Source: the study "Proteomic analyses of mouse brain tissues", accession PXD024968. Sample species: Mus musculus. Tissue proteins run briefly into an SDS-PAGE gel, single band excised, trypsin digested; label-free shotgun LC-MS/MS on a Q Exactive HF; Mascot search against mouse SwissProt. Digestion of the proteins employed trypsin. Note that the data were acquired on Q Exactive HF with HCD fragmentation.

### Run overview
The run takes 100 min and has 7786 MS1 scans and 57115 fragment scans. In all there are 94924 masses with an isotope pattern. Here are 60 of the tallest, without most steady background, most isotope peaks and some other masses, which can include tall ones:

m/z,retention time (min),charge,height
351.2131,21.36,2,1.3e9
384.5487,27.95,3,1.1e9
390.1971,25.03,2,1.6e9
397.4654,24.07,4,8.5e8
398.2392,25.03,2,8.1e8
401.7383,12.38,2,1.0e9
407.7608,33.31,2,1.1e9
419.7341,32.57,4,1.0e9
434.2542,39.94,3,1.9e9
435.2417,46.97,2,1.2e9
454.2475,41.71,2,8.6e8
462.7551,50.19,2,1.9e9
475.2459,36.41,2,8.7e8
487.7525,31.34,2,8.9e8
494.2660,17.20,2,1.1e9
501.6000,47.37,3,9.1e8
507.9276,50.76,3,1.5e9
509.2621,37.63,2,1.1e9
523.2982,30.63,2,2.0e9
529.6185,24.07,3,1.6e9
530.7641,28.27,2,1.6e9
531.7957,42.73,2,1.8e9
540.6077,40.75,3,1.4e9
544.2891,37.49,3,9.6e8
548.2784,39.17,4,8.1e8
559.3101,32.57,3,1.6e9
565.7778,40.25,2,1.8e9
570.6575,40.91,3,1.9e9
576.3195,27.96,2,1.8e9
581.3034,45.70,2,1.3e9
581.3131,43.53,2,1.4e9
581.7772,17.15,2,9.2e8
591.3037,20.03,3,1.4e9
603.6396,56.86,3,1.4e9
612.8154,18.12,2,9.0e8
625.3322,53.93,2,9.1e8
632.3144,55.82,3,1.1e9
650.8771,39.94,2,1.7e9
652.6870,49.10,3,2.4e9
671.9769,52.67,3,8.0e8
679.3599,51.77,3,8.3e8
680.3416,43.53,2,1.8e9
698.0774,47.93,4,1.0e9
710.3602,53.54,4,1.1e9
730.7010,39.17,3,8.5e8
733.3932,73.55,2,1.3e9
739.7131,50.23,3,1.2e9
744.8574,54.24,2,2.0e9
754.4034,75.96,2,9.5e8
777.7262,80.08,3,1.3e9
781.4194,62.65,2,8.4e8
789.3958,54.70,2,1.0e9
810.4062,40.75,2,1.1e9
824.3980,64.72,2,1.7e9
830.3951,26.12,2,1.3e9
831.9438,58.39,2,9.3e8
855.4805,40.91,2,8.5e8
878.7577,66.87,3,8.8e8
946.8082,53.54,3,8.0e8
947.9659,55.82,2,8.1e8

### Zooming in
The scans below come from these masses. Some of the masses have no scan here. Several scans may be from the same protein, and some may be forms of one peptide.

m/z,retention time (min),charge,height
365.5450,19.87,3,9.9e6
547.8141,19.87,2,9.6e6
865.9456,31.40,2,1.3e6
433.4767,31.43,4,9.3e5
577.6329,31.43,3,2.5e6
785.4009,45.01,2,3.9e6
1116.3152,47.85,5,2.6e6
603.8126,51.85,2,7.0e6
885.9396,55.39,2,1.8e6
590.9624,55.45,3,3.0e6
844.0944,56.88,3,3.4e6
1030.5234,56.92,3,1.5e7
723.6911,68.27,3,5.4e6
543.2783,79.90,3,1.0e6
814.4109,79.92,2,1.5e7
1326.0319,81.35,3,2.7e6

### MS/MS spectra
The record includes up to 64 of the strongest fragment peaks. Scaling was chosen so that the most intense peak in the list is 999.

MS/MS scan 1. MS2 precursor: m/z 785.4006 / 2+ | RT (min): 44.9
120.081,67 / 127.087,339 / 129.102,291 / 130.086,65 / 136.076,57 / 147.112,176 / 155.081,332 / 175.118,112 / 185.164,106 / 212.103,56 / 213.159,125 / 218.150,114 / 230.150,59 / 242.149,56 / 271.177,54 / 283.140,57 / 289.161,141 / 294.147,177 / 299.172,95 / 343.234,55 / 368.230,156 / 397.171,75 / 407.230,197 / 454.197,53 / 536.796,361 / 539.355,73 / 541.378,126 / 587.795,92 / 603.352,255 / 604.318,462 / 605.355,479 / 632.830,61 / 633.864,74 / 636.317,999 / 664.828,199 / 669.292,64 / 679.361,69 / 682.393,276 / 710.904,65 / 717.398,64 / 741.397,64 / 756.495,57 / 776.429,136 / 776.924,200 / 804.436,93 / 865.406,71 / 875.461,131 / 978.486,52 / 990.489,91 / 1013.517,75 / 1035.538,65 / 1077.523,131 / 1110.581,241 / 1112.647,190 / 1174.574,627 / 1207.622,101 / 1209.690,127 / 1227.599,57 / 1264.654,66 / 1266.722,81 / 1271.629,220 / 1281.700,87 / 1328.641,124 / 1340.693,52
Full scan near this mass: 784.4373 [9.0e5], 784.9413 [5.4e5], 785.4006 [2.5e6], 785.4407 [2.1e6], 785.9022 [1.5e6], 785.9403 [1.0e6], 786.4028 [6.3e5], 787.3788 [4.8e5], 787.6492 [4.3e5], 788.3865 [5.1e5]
Peptide candidates: {"AGIGPPSDASNPVLM(ox)K": "high, 99%"}
Protein: Titin (Ttn, A2ASS6)
Peak identities:
147.112 y1
294.147 y2
407.230 y3
603.352 y5
717.398 y6
875.461 y8
990.489 y9
1077.523 y10
1174.574 y11
587.795 y11++
1271.629 y12
636.317 y12++
1328.641 y13
664.828 y13++
242.149 b3
299.172 b4
129.102 y1-H2O
130.086 y1-NH3
230.150 y2-CH4SO
343.234 y3-CH4SO
539.355 y5-CH4SO
1110.581 y11-CH4SO
1207.622 y12-CH4SO
604.318 y12-CH4SO++
1264.654 y13-CH4SO
632.830 y13-CH4SO++
271.177 a4
397.171 internal PPSD

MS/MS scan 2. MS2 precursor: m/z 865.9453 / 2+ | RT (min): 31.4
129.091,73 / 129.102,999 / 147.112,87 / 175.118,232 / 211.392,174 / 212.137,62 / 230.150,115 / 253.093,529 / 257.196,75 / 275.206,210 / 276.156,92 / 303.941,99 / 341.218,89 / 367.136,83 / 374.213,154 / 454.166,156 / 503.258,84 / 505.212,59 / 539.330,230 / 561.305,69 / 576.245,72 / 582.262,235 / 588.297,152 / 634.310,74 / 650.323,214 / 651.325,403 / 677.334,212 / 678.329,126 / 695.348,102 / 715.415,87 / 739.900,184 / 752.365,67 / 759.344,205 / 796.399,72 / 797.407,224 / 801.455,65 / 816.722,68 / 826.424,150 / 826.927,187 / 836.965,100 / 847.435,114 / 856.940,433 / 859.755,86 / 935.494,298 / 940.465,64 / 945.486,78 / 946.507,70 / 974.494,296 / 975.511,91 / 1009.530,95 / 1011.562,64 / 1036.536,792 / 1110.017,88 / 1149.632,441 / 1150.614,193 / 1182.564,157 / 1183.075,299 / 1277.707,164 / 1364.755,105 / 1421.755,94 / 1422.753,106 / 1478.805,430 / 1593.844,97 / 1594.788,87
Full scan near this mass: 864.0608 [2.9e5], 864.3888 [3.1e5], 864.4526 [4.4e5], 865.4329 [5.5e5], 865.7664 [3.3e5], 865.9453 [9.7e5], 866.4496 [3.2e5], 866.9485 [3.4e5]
Peptide candidates: {"HDGGSKITGYVIEAQR": "high, 99%"}
Protein: Titin (Ttn, A2ASS6)
Peak identities:
175.118 y1
374.213 y3
503.258 y4
715.415 y6
935.494 y8
1036.536 y9
1149.632 y10
1277.707 y11
1364.755 y12
1421.755 y13
1478.805 y14
739.900 y14++
1593.844 y15
797.407 y15++
253.093 b2
367.136 b4
454.166 b5
582.262 b6
695.348 b7
796.399 b8
677.334 b7-H2O
678.329 b7-NH3
856.940 precursor-H2O++
1422.753 y13 13C

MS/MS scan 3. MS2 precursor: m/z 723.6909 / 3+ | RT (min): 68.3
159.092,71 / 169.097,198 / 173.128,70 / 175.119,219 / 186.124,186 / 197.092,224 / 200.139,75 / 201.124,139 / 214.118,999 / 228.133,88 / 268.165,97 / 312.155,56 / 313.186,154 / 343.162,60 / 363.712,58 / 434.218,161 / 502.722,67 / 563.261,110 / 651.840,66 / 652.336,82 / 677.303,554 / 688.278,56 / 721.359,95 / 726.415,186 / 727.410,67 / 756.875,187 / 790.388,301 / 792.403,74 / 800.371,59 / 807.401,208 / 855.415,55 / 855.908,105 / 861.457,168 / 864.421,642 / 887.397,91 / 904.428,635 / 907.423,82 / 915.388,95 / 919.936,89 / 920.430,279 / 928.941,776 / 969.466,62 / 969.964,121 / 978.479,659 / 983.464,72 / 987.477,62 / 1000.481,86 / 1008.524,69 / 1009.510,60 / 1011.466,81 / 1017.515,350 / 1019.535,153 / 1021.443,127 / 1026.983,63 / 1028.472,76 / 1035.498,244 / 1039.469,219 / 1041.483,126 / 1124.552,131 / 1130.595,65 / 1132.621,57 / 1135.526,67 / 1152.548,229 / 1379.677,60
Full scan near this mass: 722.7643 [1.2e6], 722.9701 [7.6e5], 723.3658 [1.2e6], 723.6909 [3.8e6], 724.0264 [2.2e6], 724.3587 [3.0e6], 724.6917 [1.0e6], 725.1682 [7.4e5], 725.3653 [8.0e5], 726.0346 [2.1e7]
Peptide candidates: none found

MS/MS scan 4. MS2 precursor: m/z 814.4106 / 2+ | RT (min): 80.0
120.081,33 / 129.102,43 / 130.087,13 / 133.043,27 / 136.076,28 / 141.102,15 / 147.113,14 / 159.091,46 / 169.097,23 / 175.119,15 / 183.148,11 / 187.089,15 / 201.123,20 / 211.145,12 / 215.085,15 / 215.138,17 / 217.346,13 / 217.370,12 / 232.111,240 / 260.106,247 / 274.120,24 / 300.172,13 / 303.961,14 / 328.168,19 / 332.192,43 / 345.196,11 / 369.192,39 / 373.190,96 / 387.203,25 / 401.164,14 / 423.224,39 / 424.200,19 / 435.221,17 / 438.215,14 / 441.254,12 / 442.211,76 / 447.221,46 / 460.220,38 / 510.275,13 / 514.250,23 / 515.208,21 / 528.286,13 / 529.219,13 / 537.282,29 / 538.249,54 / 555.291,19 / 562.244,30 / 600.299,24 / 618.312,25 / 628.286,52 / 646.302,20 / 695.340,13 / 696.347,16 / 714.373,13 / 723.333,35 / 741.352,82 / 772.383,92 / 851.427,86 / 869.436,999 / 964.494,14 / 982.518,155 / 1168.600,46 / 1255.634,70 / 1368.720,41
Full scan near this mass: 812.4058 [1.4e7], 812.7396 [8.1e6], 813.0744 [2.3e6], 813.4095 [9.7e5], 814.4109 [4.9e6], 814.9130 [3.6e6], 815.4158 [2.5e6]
Peptide candidates: {"C(cam)VLSWLPPLDDGGAK": "high, 99%"}
Protein: Titin (Ttn, A2ASS6)
Peak identities:
147.113 y1
332.192 y4
447.221 y5
562.244 y6
772.383 y8
869.436 y9
435.221 y9++
982.518 y10
1168.600 y11
1255.634 y12
1368.720 y13
260.106 b2
373.190 b3
460.220 b4
646.302 b5
129.102 y1-H2O
130.087 y1-NH3
201.123 y2-NH3
851.427 y9-H2O
442.211 b4-H2O
628.286 b5-H2O
133.043 a1
232.111 a2
345.196 a3
183.148 internal LP-CO
211.145 internal LP
274.120 internal SW
300.172 internal WL
369.192 internal LSW-H2O
387.203 internal LSW
401.164 internal LDDG
423.224 internal PPLD
538.249 internal PPLDD
159.091 imm(W)

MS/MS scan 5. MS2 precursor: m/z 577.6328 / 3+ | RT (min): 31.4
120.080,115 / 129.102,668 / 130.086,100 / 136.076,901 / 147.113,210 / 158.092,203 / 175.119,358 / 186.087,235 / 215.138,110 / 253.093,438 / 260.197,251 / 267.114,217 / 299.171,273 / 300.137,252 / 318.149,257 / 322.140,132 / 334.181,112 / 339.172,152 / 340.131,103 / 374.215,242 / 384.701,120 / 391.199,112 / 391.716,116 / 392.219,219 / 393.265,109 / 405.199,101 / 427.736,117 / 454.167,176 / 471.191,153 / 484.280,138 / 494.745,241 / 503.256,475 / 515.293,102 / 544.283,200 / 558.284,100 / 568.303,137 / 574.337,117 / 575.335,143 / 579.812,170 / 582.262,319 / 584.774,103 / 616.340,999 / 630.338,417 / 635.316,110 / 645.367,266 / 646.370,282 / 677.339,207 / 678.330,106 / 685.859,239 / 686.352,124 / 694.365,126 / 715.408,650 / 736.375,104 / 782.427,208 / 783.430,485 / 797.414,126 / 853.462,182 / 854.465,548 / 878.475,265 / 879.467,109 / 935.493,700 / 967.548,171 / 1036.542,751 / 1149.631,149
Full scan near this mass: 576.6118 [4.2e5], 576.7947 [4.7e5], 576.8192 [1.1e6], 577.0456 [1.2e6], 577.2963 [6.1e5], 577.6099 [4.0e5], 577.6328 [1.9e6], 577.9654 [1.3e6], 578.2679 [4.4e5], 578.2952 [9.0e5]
Same neutral mass as scan 2, in a different charge state and at about the same time. The peaks in common include that scan's y1, y3, y4, y6, y8, y9, y10 and y15++.
Peptide candidates: {"HDGGSKITGYVIEAQR": "high, 99%"}
Protein: Titin (Ttn, A2ASS6)
Peak identities:
175.119 y1
374.215 y3
503.256 y4
616.340 y5
715.408 y6
878.475 y7
935.493 y8
1036.542 y9
1149.631 y10
797.414 y15++
253.093 b2
454.167 b5
582.262 b6
158.092 y1-NH3
677.339 b7-H2O
339.172 b7-H2O++
215.138 internal IT
322.140 internal TGY
136.076 imm(Y)
Probable second peptide in the scan: NALAHALQSAR/2 at m/z 576.32, with b2 186.087, b3 299.171, y6 645.367, y7 782.427, y8 853.462

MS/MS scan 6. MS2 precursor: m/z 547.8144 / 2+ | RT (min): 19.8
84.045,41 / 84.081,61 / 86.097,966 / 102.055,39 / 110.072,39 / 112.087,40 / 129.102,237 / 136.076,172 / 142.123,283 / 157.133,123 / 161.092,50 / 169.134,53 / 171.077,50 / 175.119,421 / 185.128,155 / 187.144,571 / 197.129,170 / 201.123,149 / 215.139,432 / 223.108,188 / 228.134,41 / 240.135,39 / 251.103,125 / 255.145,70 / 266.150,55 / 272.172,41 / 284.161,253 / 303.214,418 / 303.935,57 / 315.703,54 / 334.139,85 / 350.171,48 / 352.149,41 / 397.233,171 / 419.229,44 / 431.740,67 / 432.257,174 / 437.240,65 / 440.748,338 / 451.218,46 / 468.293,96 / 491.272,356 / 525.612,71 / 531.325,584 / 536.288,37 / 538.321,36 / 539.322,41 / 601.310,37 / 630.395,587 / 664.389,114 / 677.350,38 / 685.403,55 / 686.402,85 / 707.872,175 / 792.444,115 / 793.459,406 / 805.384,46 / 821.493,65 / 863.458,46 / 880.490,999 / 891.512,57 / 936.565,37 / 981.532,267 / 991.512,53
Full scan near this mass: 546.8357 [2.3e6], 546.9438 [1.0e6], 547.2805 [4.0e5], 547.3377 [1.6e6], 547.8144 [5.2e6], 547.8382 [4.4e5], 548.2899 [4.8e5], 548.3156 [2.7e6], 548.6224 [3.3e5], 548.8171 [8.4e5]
Peptide candidates: {"ITSYVVEKR": "high, 99%"}
Protein: Titin (Ttn, A2ASS6)
Peak identities:
175.119 y1
303.214 y2
432.257 y3
531.325 y4
630.395 y5
315.703 y5++
793.459 y6
397.233 y6++
880.490 y7
440.748 y7++
981.532 y8
491.272 y8++
215.139 b2
863.458 y7-NH3
431.740 y7-H2O++
197.129 b2-H2O
284.161 b3-H2O
187.144 a2
223.108 internal SY-CO
251.103 internal SY
334.139 internal TSY-H2O
350.171 internal SYV
352.149 internal TSY
451.218 internal TSYV
84.045 imm(E-H2O)
84.081 imm(K-NH3)
86.097 imm(L/I)
102.055 imm(E)
112.087 imm(R-NH3)
136.076 imm(Y)

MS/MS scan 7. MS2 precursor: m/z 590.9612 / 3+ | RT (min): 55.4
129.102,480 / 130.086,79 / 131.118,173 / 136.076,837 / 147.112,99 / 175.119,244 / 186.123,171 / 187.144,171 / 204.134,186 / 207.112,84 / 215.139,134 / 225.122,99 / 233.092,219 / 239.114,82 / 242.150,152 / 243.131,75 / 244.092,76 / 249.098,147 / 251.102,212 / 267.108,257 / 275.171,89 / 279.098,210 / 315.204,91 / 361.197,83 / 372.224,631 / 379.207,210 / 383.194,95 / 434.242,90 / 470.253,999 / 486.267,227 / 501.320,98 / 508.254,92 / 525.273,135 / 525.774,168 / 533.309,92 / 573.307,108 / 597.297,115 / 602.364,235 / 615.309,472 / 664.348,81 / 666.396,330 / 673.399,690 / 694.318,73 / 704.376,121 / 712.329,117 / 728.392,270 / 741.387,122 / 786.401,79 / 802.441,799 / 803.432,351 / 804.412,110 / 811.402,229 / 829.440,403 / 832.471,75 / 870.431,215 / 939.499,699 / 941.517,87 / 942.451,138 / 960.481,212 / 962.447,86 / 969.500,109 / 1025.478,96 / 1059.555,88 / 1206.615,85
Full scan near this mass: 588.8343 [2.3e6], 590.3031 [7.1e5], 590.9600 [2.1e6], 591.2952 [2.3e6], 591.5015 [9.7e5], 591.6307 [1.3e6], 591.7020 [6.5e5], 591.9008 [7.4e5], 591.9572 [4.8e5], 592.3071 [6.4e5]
Peptide candidates: {"YDTGKFVMTIENPAGK": "high, 99%"}
Protein: Titin (Ttn, A2ASS6)
Peak identities:
147.112 y1
204.134 y2
275.171 y3
372.224 y4
486.267 y5
615.309 y6
728.392 y7
829.440 y8
960.481 y9
1059.555 y10
1206.615 y11
804.412 y15++
279.098 b2
712.329 b6
811.402 b7
129.102 y1-H2O
130.086 y1-NH3
186.123 y2-H2O
597.297 y6-H2O
694.318 b6-H2O
1025.478 b9-H2O
251.102 a2
434.242 internal TGKF
136.076 imm(Y)

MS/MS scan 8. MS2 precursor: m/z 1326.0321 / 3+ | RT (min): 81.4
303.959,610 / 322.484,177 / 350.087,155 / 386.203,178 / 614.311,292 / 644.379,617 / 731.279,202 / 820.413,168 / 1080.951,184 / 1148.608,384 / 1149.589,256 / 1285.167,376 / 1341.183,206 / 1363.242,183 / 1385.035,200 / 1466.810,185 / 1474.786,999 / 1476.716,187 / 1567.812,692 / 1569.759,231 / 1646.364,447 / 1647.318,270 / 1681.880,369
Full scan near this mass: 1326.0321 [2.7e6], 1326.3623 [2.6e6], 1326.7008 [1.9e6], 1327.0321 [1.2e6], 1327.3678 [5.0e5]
Peptide candidates: {"ISAINDAGVGEPAVIPNVEIVEKEVAPDFELDAELRR picked at isotope +1": "low, 60%"}
Protein: Titin (Ttn, A2ASS6), if the peptide is right
Peak identities:
644.379 y5
1148.608 y9
1474.786 y26++
1567.812 y28++
614.311 b6
386.203 internal SAIN

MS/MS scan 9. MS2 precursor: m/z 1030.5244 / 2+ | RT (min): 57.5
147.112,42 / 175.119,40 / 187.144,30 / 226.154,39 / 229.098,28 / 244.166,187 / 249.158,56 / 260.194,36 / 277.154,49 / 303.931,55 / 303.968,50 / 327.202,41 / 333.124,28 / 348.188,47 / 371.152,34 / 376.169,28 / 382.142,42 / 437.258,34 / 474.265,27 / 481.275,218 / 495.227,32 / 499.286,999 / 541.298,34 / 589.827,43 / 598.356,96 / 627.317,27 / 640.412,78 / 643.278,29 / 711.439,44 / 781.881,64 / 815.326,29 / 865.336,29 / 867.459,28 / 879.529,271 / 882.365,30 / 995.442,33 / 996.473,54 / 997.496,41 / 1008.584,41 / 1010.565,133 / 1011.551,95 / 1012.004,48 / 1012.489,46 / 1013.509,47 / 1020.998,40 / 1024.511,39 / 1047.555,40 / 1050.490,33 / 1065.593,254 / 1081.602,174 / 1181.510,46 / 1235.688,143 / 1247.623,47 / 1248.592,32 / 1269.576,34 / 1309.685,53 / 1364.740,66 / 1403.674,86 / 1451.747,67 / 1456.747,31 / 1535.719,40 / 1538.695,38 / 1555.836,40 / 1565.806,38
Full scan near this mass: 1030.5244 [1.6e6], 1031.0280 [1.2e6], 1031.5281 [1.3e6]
Peptide candidates: {"IYAM(ox)NSEGLGEPALVPGTPK": "high, 99%"}
Protein: Titin (Ttn, A2ASS6)
Peak identities:
147.112 y1
244.166 y2
499.286 y5
598.356 y6
711.439 y7
879.529 y9
1065.593 y11
1235.688 y13
1364.740 y14
1565.806 y16
277.154 b2
348.188 b3
495.227 b4
882.365 b8
995.442 b9
1181.510 b11
226.154 y2-H2O
327.202 y3-H2O
481.275 y5-H2O
865.336 b8-NH3
249.158 a2
333.124 internal AM(ox)N
382.142 internal YAM(ox)
Probable second peptide in the scan: RVIISAPSADAPMFVMGVNHEKYDNSLK/3 at m/z 1030.52, with y2 260.194, b6 640.412, y7 867.459, b10 1010.565, b11 1081.602, b13 1309.685, b15 1555.836

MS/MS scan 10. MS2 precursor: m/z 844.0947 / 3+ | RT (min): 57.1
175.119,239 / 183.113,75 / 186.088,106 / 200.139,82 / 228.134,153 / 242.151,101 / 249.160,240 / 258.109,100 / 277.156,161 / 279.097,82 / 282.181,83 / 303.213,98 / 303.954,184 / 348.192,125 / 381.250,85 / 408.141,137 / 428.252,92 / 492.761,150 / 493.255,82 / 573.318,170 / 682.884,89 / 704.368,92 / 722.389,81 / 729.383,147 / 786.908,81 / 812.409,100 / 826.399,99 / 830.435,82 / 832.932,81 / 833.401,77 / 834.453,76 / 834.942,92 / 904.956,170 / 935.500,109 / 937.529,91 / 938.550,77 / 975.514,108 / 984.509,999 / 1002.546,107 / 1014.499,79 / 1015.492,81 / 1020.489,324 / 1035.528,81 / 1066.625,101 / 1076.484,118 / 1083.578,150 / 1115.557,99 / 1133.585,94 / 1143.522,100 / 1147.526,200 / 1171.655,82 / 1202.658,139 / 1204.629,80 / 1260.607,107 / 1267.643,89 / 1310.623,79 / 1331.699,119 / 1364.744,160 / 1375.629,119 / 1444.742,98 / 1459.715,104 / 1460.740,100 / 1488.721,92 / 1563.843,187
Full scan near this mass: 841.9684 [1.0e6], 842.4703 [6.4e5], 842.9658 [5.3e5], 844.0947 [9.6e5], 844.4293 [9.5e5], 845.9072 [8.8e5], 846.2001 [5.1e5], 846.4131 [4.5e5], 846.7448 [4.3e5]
Peptide candidates: {"IYAMNSEGLGEPALVPGTPKAEER picked at isotope +1": "fairly high, 90%"}
Protein: Titin (Ttn, A2ASS6)
Peak identities:
175.119 y1
729.383 y6
830.435 y7
984.509 y9
492.761 y9++
1083.578 y10
1364.744 y13
682.884 y13++
277.156 b2
348.192 b3
1147.526 b11-H2O
249.160 a2
228.134 internal GLG
282.181 internal PAL
381.250 internal PALV

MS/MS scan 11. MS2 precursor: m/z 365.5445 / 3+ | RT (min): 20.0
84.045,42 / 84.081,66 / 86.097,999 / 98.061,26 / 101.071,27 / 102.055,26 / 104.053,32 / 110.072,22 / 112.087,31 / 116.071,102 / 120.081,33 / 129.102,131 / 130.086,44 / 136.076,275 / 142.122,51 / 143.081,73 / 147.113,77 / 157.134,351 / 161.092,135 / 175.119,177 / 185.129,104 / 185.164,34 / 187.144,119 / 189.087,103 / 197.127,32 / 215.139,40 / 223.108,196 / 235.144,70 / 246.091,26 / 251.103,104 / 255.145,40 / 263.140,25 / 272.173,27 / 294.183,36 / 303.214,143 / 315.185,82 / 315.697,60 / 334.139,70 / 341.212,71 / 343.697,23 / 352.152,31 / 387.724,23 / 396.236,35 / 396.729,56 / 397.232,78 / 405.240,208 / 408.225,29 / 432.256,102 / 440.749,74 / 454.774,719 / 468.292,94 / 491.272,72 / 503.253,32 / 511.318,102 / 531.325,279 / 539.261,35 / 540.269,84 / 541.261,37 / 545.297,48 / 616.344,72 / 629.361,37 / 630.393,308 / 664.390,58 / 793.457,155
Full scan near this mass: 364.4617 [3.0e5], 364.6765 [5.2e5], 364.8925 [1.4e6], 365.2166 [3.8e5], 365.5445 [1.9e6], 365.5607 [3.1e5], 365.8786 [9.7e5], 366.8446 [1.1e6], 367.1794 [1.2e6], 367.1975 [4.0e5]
The same neutral mass as scan 6, in a different charge state and at about the same time. Recurring here: that scan's y3, y4, y5, y5++, y6, y6++, y7++ and y8++.
Peptide candidates: {"ITSYVVEKR": "high, 99%"}
Protein: Titin (Ttn, A2ASS6)
Peak identities:
175.119 y1
303.214 y2
432.256 y3
531.325 y4
630.393 y5
315.697 y5++
793.457 y6
397.232 y6++
440.749 y7++
491.272 y8++
215.139 b2
197.127 b2-H2O
187.144 a2
161.092 internal TS-CO
189.087 internal TS
223.108 internal SY-CO
235.144 internal YV-CO
251.103 internal SY
263.140 internal YV
334.139 internal TSY-H2O
352.152 internal TSY
84.045 imm(E-H2O)
84.081 imm(K-NH3)
86.097 imm(L/I)
102.055 imm(E)
112.087 imm(R-NH3)
136.076 imm(Y)

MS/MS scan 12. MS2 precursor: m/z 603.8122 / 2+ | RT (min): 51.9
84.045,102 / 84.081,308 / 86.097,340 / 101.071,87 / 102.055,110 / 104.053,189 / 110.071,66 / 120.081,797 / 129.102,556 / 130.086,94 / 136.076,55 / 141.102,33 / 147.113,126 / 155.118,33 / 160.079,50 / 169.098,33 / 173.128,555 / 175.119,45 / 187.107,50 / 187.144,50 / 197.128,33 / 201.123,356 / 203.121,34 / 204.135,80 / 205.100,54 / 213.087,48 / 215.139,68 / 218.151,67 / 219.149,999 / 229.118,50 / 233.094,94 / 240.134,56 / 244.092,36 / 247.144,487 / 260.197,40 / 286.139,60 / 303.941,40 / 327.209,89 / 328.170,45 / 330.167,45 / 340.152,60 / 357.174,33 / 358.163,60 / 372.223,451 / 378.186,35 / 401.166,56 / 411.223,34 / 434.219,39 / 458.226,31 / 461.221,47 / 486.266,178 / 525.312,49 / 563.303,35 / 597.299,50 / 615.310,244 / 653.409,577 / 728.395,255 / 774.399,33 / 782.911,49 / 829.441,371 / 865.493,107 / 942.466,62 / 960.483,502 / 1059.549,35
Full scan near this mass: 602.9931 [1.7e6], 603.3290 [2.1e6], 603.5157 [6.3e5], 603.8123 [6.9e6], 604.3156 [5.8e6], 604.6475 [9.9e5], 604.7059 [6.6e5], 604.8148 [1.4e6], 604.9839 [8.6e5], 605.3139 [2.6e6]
Compared with scan 7, this peptide measures about 564.25 Da lighter. Shared peaks include scan 7's y2, y4, y5, y6, y7, y8, y9 and y10. Shifted by that mass: scan 7's b7 to 247.144 (b2 here).
Peptide candidates: {"FVMTIENPAGK": "high, 99%"}
Protein: Titin (Ttn, A2ASS6)
Peak identities:
147.113 y1
204.135 y2
372.223 y4
486.266 y5
615.310 y6
728.395 y7
829.441 y8
960.483 y9
1059.549 y10
247.144 b2
378.186 b3
129.102 y1-H2O
130.086 y1-NH3
187.107 y2-NH3
597.299 y6-H2O
942.466 y9-H2O
461.221 b4-H2O
219.149 a2
141.102 internal PA-CO
169.098 internal PA
187.144 internal TI-CO
197.128 internal TI-H2O
205.100 internal MT-CO
215.139 internal TI
233.094 internal MT
244.092 internal EN
357.174 internal IEN
458.226 internal TIEN
84.045 imm(E-H2O)
84.081 imm(K-NH3)
86.097 imm(L/I)
102.055 imm(E)
104.053 imm(M)
120.081 imm(F)

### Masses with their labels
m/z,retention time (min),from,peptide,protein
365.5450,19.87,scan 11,ITSYVVEKR,Ttn
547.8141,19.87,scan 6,ITSYVVEKR,Ttn
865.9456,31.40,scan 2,HDGGSKITGYVIEAQR,Ttn
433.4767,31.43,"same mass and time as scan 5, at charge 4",HDGGSKITGYVIEAQR,Ttn
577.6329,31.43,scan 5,HDGGSKITGYVIEAQR,Ttn
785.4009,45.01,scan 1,AGIGPPSDASNPVLM(ox)K,Ttn
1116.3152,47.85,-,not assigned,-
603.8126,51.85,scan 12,FVMTIENPAGK,Ttn
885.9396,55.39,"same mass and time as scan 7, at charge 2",YDTGKFVMTIENPAGK,Ttn
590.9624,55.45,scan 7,YDTGKFVMTIENPAGK,Ttn
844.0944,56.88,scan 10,IYAMNSEGLGEPALVPGTPKAEER picked at isotope +1,Ttn
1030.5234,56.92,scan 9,IYAM(ox)NSEGLGEPALVPGTPK,Ttn
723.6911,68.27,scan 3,not assigned,-
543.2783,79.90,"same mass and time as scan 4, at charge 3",C(cam)VLSWLPPLDDGGAK,Ttn
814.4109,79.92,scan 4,C(cam)VLSWLPPLDDGGAK,Ttn
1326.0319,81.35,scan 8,ISAINDAGVGEPAVIPNVEIVEKEVAPDFELDAELRR picked at isotope +1 (uncertain),"Ttn, if the peptide is right"

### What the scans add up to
- Scans 1, 2, 4, 5, 6, 7, 9, 10, 11 and 12: 8 peptides of Titin (Ttn, A2ASS6). These scans cover residues 22441-22456, 22629-22644, 22779-22794, 23177-23185, 23361-23375 and 23620-23643 of its 35213 residues. Scan 8 may belong here too.